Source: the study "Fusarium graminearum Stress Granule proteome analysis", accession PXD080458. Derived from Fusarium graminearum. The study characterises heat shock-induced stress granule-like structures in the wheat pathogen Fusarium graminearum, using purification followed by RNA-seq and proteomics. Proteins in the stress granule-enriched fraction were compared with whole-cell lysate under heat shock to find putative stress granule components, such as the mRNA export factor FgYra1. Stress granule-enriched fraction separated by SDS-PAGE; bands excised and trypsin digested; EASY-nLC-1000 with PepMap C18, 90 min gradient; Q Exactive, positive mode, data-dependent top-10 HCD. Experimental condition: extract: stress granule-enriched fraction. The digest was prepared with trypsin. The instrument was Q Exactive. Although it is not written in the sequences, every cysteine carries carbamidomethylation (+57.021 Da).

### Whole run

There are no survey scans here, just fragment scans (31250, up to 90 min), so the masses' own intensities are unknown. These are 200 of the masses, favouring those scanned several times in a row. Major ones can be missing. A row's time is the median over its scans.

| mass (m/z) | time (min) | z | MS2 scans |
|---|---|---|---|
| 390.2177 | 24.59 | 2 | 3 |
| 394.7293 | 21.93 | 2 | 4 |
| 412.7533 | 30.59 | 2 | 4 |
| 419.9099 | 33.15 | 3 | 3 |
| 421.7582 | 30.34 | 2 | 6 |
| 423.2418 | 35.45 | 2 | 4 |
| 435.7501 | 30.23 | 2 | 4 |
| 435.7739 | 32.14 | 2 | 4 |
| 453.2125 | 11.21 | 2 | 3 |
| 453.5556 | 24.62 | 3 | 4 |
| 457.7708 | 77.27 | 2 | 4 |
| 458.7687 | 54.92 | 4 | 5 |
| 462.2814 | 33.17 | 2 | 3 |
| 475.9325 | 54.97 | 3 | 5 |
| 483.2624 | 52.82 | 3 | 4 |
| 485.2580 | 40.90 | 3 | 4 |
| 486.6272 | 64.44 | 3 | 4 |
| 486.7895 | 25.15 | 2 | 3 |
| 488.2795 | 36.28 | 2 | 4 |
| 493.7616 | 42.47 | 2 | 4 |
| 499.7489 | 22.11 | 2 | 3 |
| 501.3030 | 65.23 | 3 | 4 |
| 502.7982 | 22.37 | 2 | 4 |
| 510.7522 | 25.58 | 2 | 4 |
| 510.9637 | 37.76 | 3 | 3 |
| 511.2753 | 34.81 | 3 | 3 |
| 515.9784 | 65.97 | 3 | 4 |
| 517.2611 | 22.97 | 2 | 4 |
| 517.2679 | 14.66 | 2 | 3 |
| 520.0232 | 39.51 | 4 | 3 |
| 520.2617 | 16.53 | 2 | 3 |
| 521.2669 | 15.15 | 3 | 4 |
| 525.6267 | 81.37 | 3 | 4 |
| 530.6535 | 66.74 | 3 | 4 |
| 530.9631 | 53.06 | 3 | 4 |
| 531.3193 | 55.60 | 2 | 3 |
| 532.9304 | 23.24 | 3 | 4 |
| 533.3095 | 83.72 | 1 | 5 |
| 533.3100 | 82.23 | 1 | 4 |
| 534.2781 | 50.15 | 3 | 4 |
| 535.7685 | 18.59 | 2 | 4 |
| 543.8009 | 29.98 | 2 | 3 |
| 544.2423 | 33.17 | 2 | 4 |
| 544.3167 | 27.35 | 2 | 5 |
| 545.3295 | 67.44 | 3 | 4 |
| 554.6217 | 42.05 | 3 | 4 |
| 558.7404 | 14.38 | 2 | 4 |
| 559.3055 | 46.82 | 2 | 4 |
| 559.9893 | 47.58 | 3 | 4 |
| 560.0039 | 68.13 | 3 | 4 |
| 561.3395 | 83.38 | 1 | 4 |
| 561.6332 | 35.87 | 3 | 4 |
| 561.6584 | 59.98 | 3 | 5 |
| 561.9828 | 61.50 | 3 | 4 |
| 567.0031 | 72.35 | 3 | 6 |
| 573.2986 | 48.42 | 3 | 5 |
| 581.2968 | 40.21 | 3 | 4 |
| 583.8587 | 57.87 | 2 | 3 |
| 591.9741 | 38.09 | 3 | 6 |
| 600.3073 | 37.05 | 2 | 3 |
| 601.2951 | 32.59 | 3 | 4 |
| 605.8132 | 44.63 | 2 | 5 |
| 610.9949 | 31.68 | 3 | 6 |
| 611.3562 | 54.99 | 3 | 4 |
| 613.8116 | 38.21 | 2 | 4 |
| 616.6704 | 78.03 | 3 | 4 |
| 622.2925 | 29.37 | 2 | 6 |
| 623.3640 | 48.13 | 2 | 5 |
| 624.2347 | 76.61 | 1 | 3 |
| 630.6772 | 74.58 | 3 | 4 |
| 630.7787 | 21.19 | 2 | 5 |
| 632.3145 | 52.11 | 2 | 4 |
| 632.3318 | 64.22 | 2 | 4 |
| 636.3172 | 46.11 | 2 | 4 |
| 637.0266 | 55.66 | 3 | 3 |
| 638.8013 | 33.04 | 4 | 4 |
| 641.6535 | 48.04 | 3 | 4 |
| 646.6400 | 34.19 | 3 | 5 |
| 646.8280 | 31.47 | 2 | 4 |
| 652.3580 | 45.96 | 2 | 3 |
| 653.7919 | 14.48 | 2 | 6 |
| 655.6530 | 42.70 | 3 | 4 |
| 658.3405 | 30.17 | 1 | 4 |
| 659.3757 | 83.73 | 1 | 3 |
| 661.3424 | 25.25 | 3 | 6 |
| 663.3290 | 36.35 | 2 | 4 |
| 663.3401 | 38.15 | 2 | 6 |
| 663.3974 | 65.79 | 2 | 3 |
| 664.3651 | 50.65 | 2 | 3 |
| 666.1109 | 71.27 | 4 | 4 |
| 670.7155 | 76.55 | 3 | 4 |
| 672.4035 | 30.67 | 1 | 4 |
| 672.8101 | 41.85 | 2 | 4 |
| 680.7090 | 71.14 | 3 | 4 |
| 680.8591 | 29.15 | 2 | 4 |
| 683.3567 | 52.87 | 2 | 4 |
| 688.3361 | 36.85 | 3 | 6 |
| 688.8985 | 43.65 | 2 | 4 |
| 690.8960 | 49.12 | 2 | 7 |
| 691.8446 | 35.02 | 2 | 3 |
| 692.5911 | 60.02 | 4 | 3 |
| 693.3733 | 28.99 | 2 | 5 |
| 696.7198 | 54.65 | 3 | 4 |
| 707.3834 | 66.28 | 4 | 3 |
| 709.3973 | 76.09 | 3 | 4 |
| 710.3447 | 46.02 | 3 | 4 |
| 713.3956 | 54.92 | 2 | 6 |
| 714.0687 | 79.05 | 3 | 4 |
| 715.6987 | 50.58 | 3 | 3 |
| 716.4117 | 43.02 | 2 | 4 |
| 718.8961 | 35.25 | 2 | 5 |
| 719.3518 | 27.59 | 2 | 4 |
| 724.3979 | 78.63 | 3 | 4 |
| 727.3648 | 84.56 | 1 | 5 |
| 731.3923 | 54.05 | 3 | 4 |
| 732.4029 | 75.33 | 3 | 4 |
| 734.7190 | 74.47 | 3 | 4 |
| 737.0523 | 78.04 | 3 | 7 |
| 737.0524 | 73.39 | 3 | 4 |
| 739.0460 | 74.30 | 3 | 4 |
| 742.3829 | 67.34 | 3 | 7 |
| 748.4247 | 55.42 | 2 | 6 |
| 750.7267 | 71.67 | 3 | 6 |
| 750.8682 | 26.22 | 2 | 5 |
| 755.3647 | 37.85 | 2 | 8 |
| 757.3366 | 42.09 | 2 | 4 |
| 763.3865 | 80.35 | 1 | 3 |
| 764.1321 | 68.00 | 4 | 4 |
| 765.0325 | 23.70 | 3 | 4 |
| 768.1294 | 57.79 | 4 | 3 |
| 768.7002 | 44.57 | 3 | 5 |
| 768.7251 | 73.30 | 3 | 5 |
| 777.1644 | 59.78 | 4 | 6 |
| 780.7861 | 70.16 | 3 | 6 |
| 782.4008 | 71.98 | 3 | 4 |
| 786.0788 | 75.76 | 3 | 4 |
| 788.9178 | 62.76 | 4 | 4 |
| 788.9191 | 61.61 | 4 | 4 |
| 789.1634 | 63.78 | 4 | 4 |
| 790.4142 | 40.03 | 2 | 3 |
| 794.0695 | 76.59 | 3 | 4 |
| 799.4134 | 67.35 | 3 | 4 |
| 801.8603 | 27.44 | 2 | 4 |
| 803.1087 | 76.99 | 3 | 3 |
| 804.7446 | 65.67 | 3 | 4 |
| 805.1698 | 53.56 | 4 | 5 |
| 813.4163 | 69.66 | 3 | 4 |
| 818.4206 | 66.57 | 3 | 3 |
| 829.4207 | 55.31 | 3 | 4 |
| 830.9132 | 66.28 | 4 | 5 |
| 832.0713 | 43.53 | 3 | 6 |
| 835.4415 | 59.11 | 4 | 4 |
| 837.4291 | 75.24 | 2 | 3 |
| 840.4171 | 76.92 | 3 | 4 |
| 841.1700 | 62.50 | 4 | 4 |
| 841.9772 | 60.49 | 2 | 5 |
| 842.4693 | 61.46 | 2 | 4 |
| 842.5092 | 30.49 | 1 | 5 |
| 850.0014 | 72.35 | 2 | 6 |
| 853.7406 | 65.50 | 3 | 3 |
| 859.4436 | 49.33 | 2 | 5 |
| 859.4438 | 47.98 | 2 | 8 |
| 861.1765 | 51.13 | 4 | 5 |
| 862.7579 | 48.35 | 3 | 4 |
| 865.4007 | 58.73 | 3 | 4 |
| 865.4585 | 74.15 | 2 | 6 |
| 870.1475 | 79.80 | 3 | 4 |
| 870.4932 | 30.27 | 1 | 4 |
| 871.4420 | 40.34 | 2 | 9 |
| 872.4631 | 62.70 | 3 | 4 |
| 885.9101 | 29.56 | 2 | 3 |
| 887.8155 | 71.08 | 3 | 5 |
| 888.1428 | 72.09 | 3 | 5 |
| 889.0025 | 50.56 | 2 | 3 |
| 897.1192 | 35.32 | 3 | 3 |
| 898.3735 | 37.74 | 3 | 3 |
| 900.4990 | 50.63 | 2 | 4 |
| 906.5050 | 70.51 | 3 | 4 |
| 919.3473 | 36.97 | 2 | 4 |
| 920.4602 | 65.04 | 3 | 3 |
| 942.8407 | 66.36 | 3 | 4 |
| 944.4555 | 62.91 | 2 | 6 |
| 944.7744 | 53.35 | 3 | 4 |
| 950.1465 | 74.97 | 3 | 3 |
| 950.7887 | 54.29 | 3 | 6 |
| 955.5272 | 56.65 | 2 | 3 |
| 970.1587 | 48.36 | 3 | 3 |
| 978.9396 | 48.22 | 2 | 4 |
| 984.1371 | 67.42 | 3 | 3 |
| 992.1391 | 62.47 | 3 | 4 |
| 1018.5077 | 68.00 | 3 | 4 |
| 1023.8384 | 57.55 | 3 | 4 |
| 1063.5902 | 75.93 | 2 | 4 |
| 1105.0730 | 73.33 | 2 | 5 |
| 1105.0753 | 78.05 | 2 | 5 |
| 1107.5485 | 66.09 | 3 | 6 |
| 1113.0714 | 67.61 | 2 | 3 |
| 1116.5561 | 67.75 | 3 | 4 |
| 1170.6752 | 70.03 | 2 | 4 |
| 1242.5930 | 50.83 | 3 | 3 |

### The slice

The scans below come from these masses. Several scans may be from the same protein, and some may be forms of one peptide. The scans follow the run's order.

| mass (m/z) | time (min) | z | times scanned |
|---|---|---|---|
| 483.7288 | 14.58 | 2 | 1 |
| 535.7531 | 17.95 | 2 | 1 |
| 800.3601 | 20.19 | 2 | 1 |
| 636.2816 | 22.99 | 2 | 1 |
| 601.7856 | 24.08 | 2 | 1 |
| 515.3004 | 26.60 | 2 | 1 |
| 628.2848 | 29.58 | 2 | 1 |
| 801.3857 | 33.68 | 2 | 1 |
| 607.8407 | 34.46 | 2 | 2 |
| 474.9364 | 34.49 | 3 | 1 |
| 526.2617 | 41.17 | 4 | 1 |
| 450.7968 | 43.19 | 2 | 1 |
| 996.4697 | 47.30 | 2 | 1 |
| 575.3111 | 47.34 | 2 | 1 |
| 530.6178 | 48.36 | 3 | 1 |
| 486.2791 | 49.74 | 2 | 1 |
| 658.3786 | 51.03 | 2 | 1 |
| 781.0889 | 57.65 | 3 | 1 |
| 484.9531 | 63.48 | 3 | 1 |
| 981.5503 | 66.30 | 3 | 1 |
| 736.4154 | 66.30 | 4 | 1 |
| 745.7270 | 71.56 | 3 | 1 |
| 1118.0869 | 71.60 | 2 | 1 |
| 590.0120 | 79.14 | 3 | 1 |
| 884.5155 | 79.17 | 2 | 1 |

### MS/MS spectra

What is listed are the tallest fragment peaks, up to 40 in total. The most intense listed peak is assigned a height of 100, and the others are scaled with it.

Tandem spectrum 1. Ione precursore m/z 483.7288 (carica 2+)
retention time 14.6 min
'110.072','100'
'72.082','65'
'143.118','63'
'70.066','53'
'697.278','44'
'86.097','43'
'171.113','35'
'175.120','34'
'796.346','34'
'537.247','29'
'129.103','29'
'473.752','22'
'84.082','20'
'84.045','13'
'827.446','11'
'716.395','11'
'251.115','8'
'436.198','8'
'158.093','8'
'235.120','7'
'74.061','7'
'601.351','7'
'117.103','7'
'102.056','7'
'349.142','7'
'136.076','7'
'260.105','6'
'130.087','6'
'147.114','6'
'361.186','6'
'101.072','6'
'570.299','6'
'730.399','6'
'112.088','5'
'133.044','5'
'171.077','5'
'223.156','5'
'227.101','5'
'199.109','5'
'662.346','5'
Interpretation: AVVCTTCR
How sure: 99%
Runners-up: -
Protein: Chromosome 3, complete genome (FGRAMPH1_01T18085, I1RND2, Gibberella zeae)
Peak assignments:
y1 175.120
y3 436.198
y4 537.247
y5 697.278
y5++ 349.142
y6 796.346
b2 171.113
y1-NH3 158.093
a2 143.118
int. VC 260.105
Imm-V 72.082
Imm-T 74.061
Imm-R-NH3 112.088
Imm-C(cam) 133.044

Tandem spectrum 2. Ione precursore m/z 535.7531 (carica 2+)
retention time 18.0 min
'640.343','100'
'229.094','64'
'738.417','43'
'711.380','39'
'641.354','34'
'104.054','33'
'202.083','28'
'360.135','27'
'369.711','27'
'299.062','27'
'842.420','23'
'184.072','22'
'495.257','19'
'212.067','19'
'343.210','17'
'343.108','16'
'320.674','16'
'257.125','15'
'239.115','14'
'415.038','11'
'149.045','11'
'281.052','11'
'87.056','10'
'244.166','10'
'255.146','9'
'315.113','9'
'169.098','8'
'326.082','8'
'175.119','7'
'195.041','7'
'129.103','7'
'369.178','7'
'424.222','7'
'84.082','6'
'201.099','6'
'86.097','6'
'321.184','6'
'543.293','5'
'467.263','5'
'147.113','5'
Interpretation: NNMAPAEAPR
How sure: 90%
Runners-up: -
Protein: Chromosome 3, complete genome (FGRAMPH1_01T18085, I1RND2, Gibberella zeae)
Peak assignments:
y1 175.119
y3 343.210
y5 543.293
y6 640.343
y6++ 320.674
y7 711.380
y8 842.420
b2 229.094
b3 360.135
y2-NH3 255.146
b2-NH3 212.067
b3-NH3 343.108
a1 87.056
a2 201.099
int. AP 169.098
int. APAE 369.178
Imm-M 104.054

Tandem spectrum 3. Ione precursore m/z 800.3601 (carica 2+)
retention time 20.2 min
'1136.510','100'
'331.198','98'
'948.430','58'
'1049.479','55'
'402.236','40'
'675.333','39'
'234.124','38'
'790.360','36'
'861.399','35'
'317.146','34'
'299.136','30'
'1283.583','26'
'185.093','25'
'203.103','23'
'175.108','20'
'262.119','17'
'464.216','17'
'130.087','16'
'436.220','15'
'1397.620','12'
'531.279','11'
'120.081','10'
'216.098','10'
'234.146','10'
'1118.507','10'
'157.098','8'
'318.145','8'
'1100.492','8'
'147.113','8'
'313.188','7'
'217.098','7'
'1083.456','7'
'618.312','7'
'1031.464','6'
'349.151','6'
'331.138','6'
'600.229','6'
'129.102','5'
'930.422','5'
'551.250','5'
Interpretation: TTNFSTSADGSEAPSK
How sure: 99%
Runners-up: -
Protein: U2 small nuclear ribonucleoprotein A' (FUG_LOCUS337119, A0A4E9DY97, Gibberella zeae)
Peak assignments:
y1 147.113
y2 234.146
y3 331.198
y4 402.236
y5 531.279
y6 618.312
y7 675.333
y8 790.360
y9 861.399
y10 948.430
y11 1049.479
y12 1136.510
y13 1283.583
y14 1397.620
b2 203.103
b3 317.146
b4 464.216
b5 551.250
y1-H2O 129.102
y1-NH3 130.087
y3-H2O 313.188
y10-H2O 930.422
y11-H2O 1031.464
y12-H2O 1118.507
b2-H2O 185.093
b3-H2O 299.136
a2 175.108
a4 436.220
int. TN 216.098
int. NF-CO 234.124
int. NF 262.119
int. NFS 349.151
Imm-F 120.081

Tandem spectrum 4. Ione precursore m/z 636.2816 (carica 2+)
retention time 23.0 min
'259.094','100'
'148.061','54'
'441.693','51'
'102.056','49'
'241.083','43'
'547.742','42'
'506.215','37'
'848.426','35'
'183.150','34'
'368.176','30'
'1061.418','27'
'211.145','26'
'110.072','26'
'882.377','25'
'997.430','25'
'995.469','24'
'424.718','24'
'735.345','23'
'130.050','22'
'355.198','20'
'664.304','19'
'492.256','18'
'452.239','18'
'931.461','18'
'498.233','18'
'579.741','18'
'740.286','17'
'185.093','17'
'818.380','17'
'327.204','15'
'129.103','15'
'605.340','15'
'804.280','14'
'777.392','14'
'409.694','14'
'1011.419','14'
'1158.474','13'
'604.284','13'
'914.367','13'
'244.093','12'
Interpretation: LPSGIHGDAM(ox)EE
How sure: 99%
Runners-up: -
Protein: U2 small nuclear ribonucleoprotein A' (FUG_LOCUS337119, A0A4E9DY97, Gibberella zeae)
Peak assignments:
y1 148.061
y7 804.280
y10 1061.418
y11 1158.474
y11++ 579.741
b2 211.145
b4 355.198
b6 605.340
b8 777.392
b9 848.426
b9++ 424.718
b10 995.469
b10++ 498.233
y1-H2O 130.050
y2-H2O 259.094
y7-CH4SO 740.286
y10-CH4SO 997.430
y11-CH4SO++ 547.742
b10-CH4SO 931.461
a2 183.150
a4 327.204
precursor-CH4SO++ 604.284
int. PS 185.093
int. GDA 244.093
int. PSGIH 492.256
Imm-E 102.056
Imm-H 110.072

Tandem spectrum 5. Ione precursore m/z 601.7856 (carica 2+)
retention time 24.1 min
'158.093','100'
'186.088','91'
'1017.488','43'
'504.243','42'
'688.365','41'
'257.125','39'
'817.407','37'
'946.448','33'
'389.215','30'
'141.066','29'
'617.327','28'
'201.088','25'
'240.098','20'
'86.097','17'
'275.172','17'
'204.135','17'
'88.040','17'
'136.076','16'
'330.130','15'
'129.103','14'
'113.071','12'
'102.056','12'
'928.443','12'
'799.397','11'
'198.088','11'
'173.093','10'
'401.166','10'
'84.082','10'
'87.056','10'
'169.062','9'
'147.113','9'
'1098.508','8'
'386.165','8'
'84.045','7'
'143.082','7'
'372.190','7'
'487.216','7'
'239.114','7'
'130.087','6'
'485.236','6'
Interpretation: NAAEEAIDNAGK
How sure: 99%
Runners-up: -
Protein: Chromosome 3, complete genome (FGRAMPH1_01T18085, I1RND2, Gibberella zeae)
Peak assignments:
y1 147.113
y2 204.135
y3 275.172
y4 389.215
y5 504.243
y6 617.327
y7 688.365
y8 817.407
y9 946.448
y10 1017.488
b2 186.088
b3 257.125
b4 386.165
y1-H2O 129.103
y1-NH3 130.087
y4-NH3 372.190
y5-NH3 487.216
y8-H2O 799.397
y9-H2O 928.443
b2-NH3 169.062
b3-H2O 239.114
b3-NH3 240.098
a1 87.056
a2 158.093
int. AA 143.082
int. AE-CO 173.093
int. AE 201.088
int. AEE 330.130
int. AAEE 401.166
Imm-E-H2O 84.045
Imm-K-NH3 84.082
Imm-L/I 86.097
Imm-D 88.040
Imm-E 102.056

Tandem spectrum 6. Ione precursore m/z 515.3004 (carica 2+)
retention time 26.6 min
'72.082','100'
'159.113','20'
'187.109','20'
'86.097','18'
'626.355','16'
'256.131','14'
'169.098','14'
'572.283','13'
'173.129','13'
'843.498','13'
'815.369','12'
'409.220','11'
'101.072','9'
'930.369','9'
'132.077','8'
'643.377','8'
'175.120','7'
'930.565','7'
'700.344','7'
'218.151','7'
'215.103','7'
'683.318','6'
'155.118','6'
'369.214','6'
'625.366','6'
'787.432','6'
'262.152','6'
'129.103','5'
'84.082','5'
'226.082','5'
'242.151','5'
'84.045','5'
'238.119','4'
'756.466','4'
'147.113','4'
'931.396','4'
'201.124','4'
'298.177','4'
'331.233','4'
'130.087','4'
Interpretation: VSSIQPSLAK
How sure: 99%
Runners-up: -
Protein: U2 small nuclear ribonucleoprotein A' (FUG_LOCUS337119, A0A4E9DY97, Gibberella zeae)
Peak assignments:
y1 147.113
y2 218.151
y3 331.233
y6 643.377
y7 756.466
y8 843.498
b2 187.109
y1-H2O 129.103
y1-NH3 130.087
y2-NH3 201.124
y6-H2O 625.366
y6-NH3 626.355
b2-H2O 169.098
b3-H2O 256.131
b4-H2O 369.214
a2 159.113
int. IQ 242.151
int. PSL 298.177
Imm-V 72.082
Imm-Q-NH3 84.045
Imm-K-NH3 84.082
Imm-L/I 86.097
Imm-Q 101.072

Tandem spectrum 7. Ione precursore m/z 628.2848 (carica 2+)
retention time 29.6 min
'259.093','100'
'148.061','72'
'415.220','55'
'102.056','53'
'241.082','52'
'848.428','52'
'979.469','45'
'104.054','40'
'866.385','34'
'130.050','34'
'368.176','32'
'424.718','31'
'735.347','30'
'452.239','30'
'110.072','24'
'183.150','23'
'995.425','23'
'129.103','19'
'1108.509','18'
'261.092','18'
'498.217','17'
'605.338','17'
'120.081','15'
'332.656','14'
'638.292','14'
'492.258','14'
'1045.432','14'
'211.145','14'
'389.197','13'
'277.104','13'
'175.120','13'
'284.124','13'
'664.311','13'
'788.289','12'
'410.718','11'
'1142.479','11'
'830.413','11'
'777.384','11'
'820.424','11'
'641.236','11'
Compared with scan 4, this peptide measures about 15.99 Da lighter. Recurring here: scan 4's b2, b6, b8, b9, b9++ and y1. Moved by the same mass: scan 4's b10 to 979.469, y7 to 788.289, y10 to 1045.432, y11 to 1142.479.
Interpretation: LPSGIHGDAMEE
How sure: 99%
Runners-up: -
Protein: U2 small nuclear ribonucleoprotein A' (FUG_LOCUS337119, A0A4E9DY97, Gibberella zeae)
Peak assignments:
y1 148.061
y2 277.104
y7 788.289
y10 1045.432
y11 1142.479
b2 211.145
b6 605.338
b8 777.384
b8++ 389.197
b9 848.428
b9++ 424.718
b10 979.469
b11 1108.509
y1-H2O 130.050
y2-H2O 259.093
b9-H2O 830.413
a2 183.150
int. ME 261.092
int. PSGIH 492.258
Imm-E 102.056
Imm-M 104.054
Imm-H 110.072

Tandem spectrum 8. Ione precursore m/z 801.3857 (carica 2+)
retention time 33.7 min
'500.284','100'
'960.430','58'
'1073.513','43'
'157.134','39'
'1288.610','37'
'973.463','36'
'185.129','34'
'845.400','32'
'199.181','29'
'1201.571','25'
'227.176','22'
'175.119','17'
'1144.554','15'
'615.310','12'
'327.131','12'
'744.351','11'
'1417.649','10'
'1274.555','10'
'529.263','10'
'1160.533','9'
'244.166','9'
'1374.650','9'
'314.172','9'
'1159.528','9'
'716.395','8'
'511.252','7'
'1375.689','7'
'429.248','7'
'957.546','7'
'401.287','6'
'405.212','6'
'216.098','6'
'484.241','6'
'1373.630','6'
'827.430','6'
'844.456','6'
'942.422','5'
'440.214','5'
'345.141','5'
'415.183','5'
Interpretation: ALESGALDTEDPVER
How sure: 99%
Runners-up: -
Protein: Chromosome 3, complete genome (FGRAMPH1_01T18085, I1RND2, Gibberella zeae)
Peak assignments:
y1 175.119
y4 500.284
y5 615.310
y6 744.351
y7 845.400
y8 960.430
y9 1073.513
y10 1144.554
y11 1201.571
y12 1288.610
y13 1417.649
b2 185.129
b3 314.172
b6 529.263
y8-H2O 942.422
b5-H2O 440.214
b6-H2O 511.252
a2 157.134
int. SGA 216.098
int. ESGA 345.141
Likely interfering peptide: LLVDGEPEQVDETR (2+), giving b2 227.176, y3 405.212, y8 973.463, y10 1159.528, y11 1274.555, y12 1373.630

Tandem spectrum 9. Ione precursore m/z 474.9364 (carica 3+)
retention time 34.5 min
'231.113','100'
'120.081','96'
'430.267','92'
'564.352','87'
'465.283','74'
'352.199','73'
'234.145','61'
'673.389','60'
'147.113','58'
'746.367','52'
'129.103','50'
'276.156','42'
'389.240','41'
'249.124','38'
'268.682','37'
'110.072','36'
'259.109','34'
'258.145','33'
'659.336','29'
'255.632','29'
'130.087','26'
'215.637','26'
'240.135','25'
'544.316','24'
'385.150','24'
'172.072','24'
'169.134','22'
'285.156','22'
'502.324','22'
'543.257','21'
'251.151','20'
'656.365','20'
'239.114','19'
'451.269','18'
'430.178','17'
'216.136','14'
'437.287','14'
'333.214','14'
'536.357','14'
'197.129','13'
Interpretation: LTHLVLSDNPVSK
How sure: 99%
Runners-up: -
Protein: U2 small nuclear ribonucleoprotein A' (FUG_LOCUS337119, A0A4E9DY97, Gibberella zeae)
Peak assignments:
y1 147.113
y2 234.145
y3 333.214
y4 430.267
y4++ 215.637
y5 544.316
y6 659.336
y7 746.367
b3 352.199
b4 465.283
b5 564.352
y1-H2O 129.103
y1-NH3 130.087
y2-H2O 216.136
b2-H2O 197.129
a4 437.287
a5 536.357
int. TH 239.114
int. HL 251.151
int. THLV 451.269
Imm-H 110.072

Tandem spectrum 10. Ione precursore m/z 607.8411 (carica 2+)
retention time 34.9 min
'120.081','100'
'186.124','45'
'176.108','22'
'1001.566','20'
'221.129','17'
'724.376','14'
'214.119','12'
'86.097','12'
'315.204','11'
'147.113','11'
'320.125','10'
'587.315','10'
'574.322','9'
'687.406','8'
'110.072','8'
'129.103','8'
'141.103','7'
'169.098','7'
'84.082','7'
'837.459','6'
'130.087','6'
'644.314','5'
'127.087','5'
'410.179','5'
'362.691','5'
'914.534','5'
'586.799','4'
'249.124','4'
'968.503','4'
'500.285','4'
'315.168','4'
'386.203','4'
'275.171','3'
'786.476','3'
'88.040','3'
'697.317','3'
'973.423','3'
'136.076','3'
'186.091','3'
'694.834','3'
Interpretation: NVSGAVIGLEQK
How sure: 99%
Runners-up: -
Protein: Trehalose-6-phosphate synthase (FUG_LOCUS356013, A0A2H3G470, Gibberella zeae)
Peak assignments:
y1 147.113
y2 275.171
y5 574.322
y6 687.406
y7 786.476
y9 914.534
y10 1001.566
b2 214.119
y1-H2O 129.103
y1-NH3 130.087
y3-H2O 386.203
a2 186.124
int. VSGA 315.168
Imm-K-NH3 84.082
Imm-L/I 86.097

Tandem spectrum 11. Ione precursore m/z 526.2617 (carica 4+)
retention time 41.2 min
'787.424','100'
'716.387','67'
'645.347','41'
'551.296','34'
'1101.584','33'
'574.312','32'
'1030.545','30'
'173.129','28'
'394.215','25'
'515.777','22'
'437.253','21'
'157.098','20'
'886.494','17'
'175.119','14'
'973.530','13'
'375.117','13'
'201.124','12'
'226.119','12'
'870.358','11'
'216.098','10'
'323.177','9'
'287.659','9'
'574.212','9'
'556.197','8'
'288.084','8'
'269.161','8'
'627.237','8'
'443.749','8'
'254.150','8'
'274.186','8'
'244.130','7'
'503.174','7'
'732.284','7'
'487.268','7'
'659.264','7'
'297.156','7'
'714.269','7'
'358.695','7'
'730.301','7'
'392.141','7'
Interpretation: unassigned

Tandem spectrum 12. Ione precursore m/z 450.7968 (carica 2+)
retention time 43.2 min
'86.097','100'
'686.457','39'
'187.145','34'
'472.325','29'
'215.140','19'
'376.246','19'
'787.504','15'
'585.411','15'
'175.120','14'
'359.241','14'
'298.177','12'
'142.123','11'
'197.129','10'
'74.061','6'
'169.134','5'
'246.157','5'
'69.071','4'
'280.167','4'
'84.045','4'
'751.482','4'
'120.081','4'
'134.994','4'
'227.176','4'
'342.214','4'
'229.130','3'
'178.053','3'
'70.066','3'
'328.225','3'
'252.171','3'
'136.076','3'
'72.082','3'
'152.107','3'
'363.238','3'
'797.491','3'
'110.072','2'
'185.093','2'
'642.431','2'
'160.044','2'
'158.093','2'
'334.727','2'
Interpretation: ITTLLLAR
How sure: 99%
Runners-up: -
Protein: U2 small nuclear ribonucleoprotein A' (FUG_LOCUS337119, A0A4E9DY97, Gibberella zeae)
Peak assignments:
y1 175.120
y2 246.157
y3 359.241
y4 472.325
y5 585.411
y6 686.457
y7 787.504
b2 215.140
y1-NH3 158.093
y2-NH3 229.130
y3-NH3 342.214
y6-H2O++ 334.727
b2-H2O 197.129
b3-H2O 298.177
a2 187.145
int. LL 227.176
int. TLL 328.225
Imm-T 74.061
Imm-L/I 86.097

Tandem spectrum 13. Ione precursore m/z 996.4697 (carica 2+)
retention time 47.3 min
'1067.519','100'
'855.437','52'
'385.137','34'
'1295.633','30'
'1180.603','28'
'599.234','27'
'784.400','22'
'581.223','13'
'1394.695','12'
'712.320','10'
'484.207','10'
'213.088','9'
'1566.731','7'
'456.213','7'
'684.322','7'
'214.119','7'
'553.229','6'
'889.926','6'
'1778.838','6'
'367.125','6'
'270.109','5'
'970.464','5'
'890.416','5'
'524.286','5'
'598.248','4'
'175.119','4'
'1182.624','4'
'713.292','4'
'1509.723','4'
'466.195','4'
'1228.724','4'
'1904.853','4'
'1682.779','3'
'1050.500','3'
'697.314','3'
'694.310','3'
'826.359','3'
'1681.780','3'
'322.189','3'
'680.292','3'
Interpretation: VNPDGDVDLPDAPYTTFR
How sure: 99%
Runners-up: -
Protein: Chromosome 3, complete genome (FGRAMPH1_01T18085, I1RND2, Gibberella zeae)
Peak assignments:
y1 175.119
y2 322.189
y4 524.286
y6 784.400
y7 855.437
y8 970.464
y9 1067.519
y10 1180.603
y11 1295.633
y12 1394.695
y13 1509.723
y14 1566.731
y15 1681.780
y16 1778.838
y16++ 889.926
b2 214.119
b6 598.248
b7 697.314
y9-NH3 1050.500
b5-NH3 466.195
b6-NH3 581.223
b7-NH3 680.292
int. PD 213.088
int. PDG 270.109
int. PDGD 385.137
int. PDGDV 484.207
int. PDGDVD 599.234
y15 13C 1682.779

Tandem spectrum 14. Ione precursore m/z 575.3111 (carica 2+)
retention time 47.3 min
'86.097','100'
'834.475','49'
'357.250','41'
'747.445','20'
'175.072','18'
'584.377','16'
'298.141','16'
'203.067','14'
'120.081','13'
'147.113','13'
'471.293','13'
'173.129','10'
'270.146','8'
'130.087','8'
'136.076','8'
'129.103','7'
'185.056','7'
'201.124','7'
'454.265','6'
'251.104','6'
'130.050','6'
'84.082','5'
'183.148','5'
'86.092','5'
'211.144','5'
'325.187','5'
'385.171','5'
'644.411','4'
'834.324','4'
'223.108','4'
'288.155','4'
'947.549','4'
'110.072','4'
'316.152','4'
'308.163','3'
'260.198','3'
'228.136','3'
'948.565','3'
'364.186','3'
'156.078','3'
Interpretation: DSLSYLNPLK
How sure: 99%
Runners-up: -
Protein: U2 small nuclear ribonucleoprotein A' (FUG_LOCUS337119, A0A4E9DY97, Gibberella zeae)
Peak assignments:
y1 147.113
y2 260.198
y3 357.250
y4 471.293
y5 584.377
y6 747.445
y7 834.475
y8 947.549
b2 203.067
b3 316.152
y1-H2O 129.103
y1-NH3 130.087
y4-NH3 454.265
b2-H2O 185.056
b3-H2O 298.141
b4-H2O 385.171
a2 175.072
a3 288.155
int. SL-CO 173.129
int. PL-CO 183.148
int. SL 201.124
int. PL 211.144
int. SY-CO 223.108
int. LN 228.136
int. SY 251.104
int. LNP 325.187
int. LSY 364.186
Imm-K-NH3 84.082
Imm-L/I 86.097
Imm-Y 136.076

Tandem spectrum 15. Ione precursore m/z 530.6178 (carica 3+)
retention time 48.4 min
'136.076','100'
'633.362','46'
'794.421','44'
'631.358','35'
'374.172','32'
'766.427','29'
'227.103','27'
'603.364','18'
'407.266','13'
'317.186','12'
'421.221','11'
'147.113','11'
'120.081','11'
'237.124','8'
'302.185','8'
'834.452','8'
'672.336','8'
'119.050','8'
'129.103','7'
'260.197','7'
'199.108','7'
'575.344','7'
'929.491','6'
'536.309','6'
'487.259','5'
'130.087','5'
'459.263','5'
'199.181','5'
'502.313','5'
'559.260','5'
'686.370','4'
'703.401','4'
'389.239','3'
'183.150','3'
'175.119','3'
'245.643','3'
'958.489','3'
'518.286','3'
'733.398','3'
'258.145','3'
Interpretation: TYRPIYYPEFLK
How sure: 99%
Runners-up: -
Protein: Chromosome 3, complete genome (FGRAMPH1_01T18085, I1RND2, Gibberella zeae)
Peak assignments:
y1 147.113
y2 260.197
y3 407.266
y4 536.309
y5 633.362
y5++ 317.186
b3 421.221
b5 631.358
b6 794.421
y1-H2O 129.103
y1-NH3 130.087
a2 237.124
a5 603.364
a6 766.427
int. PE-CO 199.108
int. PE 227.103
int. PEF 374.172
int. PEFL 487.259
Imm-F 120.081
Imm-Y 136.076

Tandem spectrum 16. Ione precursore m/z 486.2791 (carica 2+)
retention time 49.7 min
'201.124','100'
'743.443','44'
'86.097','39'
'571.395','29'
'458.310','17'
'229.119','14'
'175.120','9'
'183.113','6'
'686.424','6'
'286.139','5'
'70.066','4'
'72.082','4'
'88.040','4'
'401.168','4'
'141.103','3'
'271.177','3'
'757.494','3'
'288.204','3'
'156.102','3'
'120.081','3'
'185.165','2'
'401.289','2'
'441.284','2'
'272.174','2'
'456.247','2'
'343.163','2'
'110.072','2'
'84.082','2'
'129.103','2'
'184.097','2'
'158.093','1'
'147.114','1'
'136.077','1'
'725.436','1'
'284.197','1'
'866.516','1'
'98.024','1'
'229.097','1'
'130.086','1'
Interpretation: DLGDLGLIR
How sure: 99%
Runners-up: -
Protein: Chromosome 3, complete genome (FGRAMPH1_01T18085, I1RND2, Gibberella zeae)
Peak assignments:
y1 175.120
y2 288.204
y3 401.289
y4 458.310
y5 571.395
y6 686.424
y7 743.443
b2 229.119
b3 286.139
b4 401.168
y1-NH3 158.093
y2-NH3 271.177
y4-NH3 441.284
y7-H2O 725.436
a1 88.040
a2 201.124
int. LGL 284.197
int. GDLG 343.163
Imm-L/I 86.097

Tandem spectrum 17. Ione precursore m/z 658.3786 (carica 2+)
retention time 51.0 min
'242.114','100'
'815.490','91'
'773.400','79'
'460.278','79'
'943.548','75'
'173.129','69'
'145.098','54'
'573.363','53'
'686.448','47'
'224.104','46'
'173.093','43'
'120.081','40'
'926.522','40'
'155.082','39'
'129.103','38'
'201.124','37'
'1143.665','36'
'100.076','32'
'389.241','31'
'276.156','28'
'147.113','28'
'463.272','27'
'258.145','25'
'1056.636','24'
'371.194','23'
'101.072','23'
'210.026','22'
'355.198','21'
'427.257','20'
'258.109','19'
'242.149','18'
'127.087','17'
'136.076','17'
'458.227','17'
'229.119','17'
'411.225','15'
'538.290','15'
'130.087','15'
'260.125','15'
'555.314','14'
Interpretation: ATSLQEIIALEK
How sure: 99%
Runners-up: -
Protein: U2 small nuclear ribonucleoprotein A' (FUG_LOCUS337119, A0A4E9DY97, Gibberella zeae)
Peak assignments:
y1 147.113
y2 276.156
y3 389.241
y4 460.278
y5 573.363
y6 686.448
y7 815.490
y8 943.548
y9 1056.636
y10 1143.665
b2 173.093
b3 260.125
y1-H2O 129.103
y1-NH3 130.087
y2-H2O 258.145
y8-NH3 926.522
y8-H2O++ 463.272
b2-H2O 155.082
b3-H2O 242.114
b4-H2O 355.198
a2 145.098
int. SL-CO 173.129
int. SL 201.124
int. LQ 242.149
int. QE 258.109
int. LQE 371.194
int. EIIA 427.257
int. SLQE 458.227
Imm-Q 101.072

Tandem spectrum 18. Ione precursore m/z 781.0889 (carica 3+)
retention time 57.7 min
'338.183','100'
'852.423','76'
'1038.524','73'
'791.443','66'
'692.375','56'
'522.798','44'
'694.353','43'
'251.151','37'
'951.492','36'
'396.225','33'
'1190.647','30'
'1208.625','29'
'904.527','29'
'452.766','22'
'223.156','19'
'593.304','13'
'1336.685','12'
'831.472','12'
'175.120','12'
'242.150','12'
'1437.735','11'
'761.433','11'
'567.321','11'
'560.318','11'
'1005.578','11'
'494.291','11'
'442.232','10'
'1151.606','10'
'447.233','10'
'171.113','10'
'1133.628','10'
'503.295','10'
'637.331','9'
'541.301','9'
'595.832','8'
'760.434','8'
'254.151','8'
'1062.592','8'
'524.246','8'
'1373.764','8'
Interpretation: HLPSSAVVLTGAGLSVASGLADYR
How sure: 99%
Runners-up: -
Protein: Chromosome 3, complete genome (FGRAMPH1_01T18085, I1RND2, Gibberella zeae)
Peak assignments:
y1 175.120
y2 338.183
y4 524.246
y5 637.331
y6 694.353
y8 852.423
y9 951.492
y10 1038.524
y11 1151.606
y12 1208.625
y14 1336.685
y15 1437.735
b2 251.151
b6 593.304
b7 692.375
b8 791.443
b8++ 396.225
b9 904.527
b9++ 452.766
b10 1005.578
b10++ 503.295
b11 1062.592
b12 1133.628
b12++ 567.321
b13 1190.647
b13++ 595.832
b10-H2O++ 494.291
b11-H2O++ 522.798
a2 223.156
int. PSSAV 442.232
int. PSSAVV 541.301
Likely interfering peptide: GIALNAQKPNSIADIATVLSGAGR (3+), giving b2 171.113, b3 242.150, y5 447.233, y6 560.318, y8 760.434, y9 831.472

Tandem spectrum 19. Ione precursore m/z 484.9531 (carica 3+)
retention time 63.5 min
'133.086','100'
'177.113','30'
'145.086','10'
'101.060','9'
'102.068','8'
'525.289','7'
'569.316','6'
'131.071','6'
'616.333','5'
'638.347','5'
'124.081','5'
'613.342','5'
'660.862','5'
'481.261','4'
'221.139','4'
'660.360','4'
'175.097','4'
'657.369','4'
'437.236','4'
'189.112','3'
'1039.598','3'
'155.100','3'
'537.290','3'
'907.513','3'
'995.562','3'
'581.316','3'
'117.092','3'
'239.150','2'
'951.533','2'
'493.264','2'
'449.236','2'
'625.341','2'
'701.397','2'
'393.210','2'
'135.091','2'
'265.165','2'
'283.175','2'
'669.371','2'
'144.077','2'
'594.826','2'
Interpretation: not identified

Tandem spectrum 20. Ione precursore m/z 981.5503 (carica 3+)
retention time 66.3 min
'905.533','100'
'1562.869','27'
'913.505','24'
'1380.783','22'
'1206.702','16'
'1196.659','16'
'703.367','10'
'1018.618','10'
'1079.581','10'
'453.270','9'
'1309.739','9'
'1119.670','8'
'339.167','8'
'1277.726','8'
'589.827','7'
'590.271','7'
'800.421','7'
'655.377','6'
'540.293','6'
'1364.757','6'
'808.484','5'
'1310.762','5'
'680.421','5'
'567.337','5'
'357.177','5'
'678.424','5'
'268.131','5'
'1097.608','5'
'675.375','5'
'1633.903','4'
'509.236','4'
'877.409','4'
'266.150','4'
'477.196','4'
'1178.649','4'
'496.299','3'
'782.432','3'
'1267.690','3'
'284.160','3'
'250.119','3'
Interpretation: IPYTDLPLPSVIAPTSASTLPGAIAALHR
How sure: 98%
Runners-up: -
Protein: Chromosome 3, complete genome (FGRAMPH1_01T18085, I1RND2, Gibberella zeae)
Peak assignments:
y4 496.299
y5 567.337
y6 680.421
y8 808.484
y9 905.533
y9++ 453.270
y10 1018.618
y11 1119.670
y12 1206.702
y13 1277.726
y14 1364.757
y16 1562.869
y17 1633.903
b6 703.367
b7 800.421
b8 913.505
b11 1196.659
b12 1309.739
b13 1380.783
b10-H2O 1079.581
b11-H2O 1178.649
a6 675.375
int. PSV-H2O 266.150
int. PSV 284.160
int. APTS 357.177
int. PYTD 477.196

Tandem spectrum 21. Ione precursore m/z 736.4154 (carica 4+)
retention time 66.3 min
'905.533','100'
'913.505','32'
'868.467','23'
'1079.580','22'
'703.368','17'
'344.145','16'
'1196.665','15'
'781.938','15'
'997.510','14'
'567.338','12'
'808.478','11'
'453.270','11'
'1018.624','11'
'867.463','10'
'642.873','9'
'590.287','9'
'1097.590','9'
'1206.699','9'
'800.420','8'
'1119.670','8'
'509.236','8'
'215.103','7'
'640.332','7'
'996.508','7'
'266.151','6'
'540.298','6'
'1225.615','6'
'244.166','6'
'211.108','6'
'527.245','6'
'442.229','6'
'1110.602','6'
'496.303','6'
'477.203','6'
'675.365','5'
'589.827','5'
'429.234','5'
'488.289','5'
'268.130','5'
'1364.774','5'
Same neutral mass as scan 20, in a different charge state and at about the same time. Recurring here: that scan's y5, y8, y9, y9++, y10, y11, y12 and y14.
Interpretation: IPYTDLPLPSVIAPTSASTLPGAIAALHR
How sure: 99%
Runners-up: -
Protein: Chromosome 3, complete genome (FGRAMPH1_01T18085, I1RND2, Gibberella zeae)
Peak assignments:
y4 496.303
y5 567.338
y8 808.478
y9 905.533
y9++ 453.270
y10 1018.624
y11 1119.670
y12 1206.699
y14 1364.774
y16++ 781.938
b5 590.287
b6 703.368
b7 800.420
b8 913.505
b10 1097.590
b11 1196.665
b10-H2O 1079.580
int. PYTD 477.203

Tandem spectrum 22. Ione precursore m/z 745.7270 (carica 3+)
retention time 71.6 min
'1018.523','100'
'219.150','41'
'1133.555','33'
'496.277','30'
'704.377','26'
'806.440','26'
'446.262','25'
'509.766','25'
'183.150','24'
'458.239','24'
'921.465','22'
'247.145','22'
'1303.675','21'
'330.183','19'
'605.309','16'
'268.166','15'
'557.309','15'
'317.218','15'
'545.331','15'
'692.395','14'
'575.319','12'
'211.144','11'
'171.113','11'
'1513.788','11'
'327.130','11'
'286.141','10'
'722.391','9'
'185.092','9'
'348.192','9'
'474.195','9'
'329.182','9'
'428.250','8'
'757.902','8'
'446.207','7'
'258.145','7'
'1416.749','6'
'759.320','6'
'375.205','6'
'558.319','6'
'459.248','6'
Interpretation: FVTVGAFPIGIDPDNFVEGLK
How sure: 99%
Runners-up: -
Protein: Trehalose-6-phosphate synthase (FUG_LOCUS356013, A0A2H3G470, Gibberella zeae)
Peak assignments:
y3 317.218
y4 446.262
y5 545.331
y6 692.395
y7 806.440
y8 921.465
y9 1018.523
y9++ 509.766
y10 1133.555
y12 1303.675
y13 1416.749
y14 1513.788
b2 247.145
b3 348.192
b6 575.319
b7 722.391
y4-H2O 428.250
b3-H2O 330.183
b6-H2O 557.309
b7-H2O 704.377
a2 219.150
int. IG 171.113
int. PI-CO 183.150
int. PI 211.144
int. TVG 258.145
int. PIG 268.166
int. GID 286.141
int. PDN 327.130
int. TVGA 329.182
int. VGAF 375.205
int. PIGID 496.277

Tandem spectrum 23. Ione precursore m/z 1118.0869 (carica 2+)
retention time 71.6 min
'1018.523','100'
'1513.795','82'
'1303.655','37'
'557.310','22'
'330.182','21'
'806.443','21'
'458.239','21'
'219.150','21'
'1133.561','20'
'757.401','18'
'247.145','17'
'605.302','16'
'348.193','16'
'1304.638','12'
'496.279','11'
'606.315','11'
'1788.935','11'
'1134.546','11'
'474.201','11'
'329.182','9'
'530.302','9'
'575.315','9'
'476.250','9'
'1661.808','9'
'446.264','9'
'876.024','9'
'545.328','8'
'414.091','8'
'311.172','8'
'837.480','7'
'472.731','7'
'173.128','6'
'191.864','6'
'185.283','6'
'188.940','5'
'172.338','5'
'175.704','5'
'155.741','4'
The same neutral mass as scan 22, at another charge and at about the same time. Shared peaks include that scan's b6, y4, y5, y7, y9, y10, y12 and y14.
Interpretation: FVTVGAFPIGIDPDNFVEGLK
How sure: 99%
Runners-up: -
Protein: Trehalose-6-phosphate synthase (FUG_LOCUS356013, A0A2H3G470, Gibberella zeae)
Peak assignments:
y4 446.264
y5 545.328
y7 806.443
y9 1018.523
y10 1133.561
y12 1303.655
y14 1513.795
y14++ 757.401
y17 1788.935
b2 247.145
b3 348.193
b6 575.315
b3-H2O 330.182
b6-H2O 557.310
a2 219.150
int. TVGA 329.182
int. PDNF 474.201
int. PIGID 496.279

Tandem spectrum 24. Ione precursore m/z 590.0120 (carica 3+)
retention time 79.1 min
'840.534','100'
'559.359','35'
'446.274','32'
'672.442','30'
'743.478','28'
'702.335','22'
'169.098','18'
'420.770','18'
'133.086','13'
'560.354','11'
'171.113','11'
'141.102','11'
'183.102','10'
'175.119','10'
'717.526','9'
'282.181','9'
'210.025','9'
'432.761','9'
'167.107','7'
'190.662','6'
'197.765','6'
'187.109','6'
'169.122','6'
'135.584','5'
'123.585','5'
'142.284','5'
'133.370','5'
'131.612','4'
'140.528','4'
Interpretation: VALSTDDLLPALLSALR
How sure: 99%
Runners-up: -
Protein: Chromosome 3, complete genome (FGRAMPH1_01T18085, I1RND2, Gibberella zeae)
Peak assignments:
y1 175.119
y4 446.274
y5 559.359
y6 672.442
y7 743.478
y8 840.534
y8++ 420.770
b2 171.113
b7 702.335
int. PA-CO 141.102
int. PA 169.098
int. LPA 282.181

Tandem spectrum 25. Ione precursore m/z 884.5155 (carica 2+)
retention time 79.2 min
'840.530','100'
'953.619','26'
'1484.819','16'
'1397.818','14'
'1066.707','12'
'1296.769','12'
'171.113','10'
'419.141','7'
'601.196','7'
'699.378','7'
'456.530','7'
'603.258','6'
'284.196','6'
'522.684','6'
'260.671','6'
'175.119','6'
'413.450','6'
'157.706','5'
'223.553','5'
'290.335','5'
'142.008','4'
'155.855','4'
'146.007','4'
Same neutral mass as scan 24, in a different charge state and at about the same time. Shared peaks include scan 24's b2, y1 and y8.
Interpretation: VALSTDDLLPALLSALR
How sure: 99%
Runners-up: -
Protein: Chromosome 3, complete genome (FGRAMPH1_01T18085, I1RND2, Gibberella zeae)
Peak assignments:
y1 175.119
y8 840.530
y9 953.619
y10 1066.707
y12 1296.769
y13 1397.818
y14 1484.819
b2 171.113
b3 284.196
int. STDD 419.141

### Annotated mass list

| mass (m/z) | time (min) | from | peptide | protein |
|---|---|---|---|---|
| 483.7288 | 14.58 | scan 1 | AVVCTTCR | Chromosome 3, complete genome (I1RND2) |
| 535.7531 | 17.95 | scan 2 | NNMAPAEAPR | Chromosome 3, complete genome (I1RND2) |
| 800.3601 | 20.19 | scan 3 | TTNFSTSADGSEAPSK | U2 small nuclear ribonucleoprotein A' (A0A4E9DY97) |
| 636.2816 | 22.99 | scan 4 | LPSGIHGDAM(ox)EE | U2 small nuclear ribonucleoprotein A' (A0A4E9DY97) |
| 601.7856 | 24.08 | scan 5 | NAAEEAIDNAGK | Chromosome 3, complete genome (I1RND2) |
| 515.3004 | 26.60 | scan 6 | VSSIQPSLAK | U2 small nuclear ribonucleoprotein A' (A0A4E9DY97) |
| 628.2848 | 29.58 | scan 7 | LPSGIHGDAMEE | U2 small nuclear ribonucleoprotein A' (A0A4E9DY97) |
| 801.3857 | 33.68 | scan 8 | ALESGALDTEDPVER | Chromosome 3, complete genome (I1RND2) |
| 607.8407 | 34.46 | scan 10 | NVSGAVIGLEQK | Trehalose-6-phosphate synthase (A0A2H3G470) |
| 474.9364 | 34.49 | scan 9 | LTHLVLSDNPVSK | U2 small nuclear ribonucleoprotein A' (A0A4E9DY97) |
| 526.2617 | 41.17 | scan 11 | unassigned | - |
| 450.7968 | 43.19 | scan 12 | ITTLLLAR | U2 small nuclear ribonucleoprotein A' (A0A4E9DY97) |
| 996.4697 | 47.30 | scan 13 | VNPDGDVDLPDAPYTTFR | Chromosome 3, complete genome (I1RND2) |
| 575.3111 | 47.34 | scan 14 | DSLSYLNPLK | U2 small nuclear ribonucleoprotein A' (A0A4E9DY97) |
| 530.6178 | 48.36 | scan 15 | TYRPIYYPEFLK | Chromosome 3, complete genome (I1RND2) |
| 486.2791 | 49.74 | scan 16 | DLGDLGLIR | Chromosome 3, complete genome (I1RND2) |
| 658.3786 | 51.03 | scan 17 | ATSLQEIIALEK | U2 small nuclear ribonucleoprotein A' (A0A4E9DY97) |
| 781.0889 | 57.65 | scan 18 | HLPSSAVVLTGAGLSVASGLADYR | Chromosome 3, complete genome (I1RND2) |
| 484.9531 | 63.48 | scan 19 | unassigned | - |
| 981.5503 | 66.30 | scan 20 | IPYTDLPLPSVIAPTSASTLPGAIAALHR | Chromosome 3, complete genome (I1RND2) |
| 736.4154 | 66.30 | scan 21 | IPYTDLPLPSVIAPTSASTLPGAIAALHR | Chromosome 3, complete genome (I1RND2) |
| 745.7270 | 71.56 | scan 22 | FVTVGAFPIGIDPDNFVEGLK | Trehalose-6-phosphate synthase (A0A2H3G470) |
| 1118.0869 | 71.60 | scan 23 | FVTVGAFPIGIDPDNFVEGLK | Trehalose-6-phosphate synthase (A0A2H3G470) |
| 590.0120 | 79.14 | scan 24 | VALSTDDLLPALLSALR | Chromosome 3, complete genome (I1RND2) |
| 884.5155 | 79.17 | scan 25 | VALSTDDLLPALLSALR | Chromosome 3, complete genome (I1RND2) |

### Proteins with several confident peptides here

- Scans 1, 2, 5, 8, 13, 15, 16, 18, 20, 21, 24 and 25: 10 peptides of Chromosome 3, complete genome (FGRAMPH1_01T18085, I1RND2, Gibberella zeae). These scans cover residues 8-36, 45-68, 79-90, 123-131, 160-167, 193-207, 214-231, 287-298 and 355-381 of its 400 residues.
- Scans 3, 4, 6, 7, 9, 12, 14 and 17: 7 peptides of U2 small nuclear ribonucleoprotein A' (FUG_LOCUS337119, A0A4E9DY97, Gibberella zeae). These scans cover residues 1535-1544, 1589-1596, 1599-1608, 1638-1650, 1703-1718, 1739-1750 and 1757-1768 of its 1768 residues.
- Scans 10, 22 and 23: 2 peptides of Trehalose-6-phosphate synthase (FUG_LOCUS356013, A0A2H3G470, Gibberella zeae). These scans cover residues 243-263 and 491-502 of its 534 residues.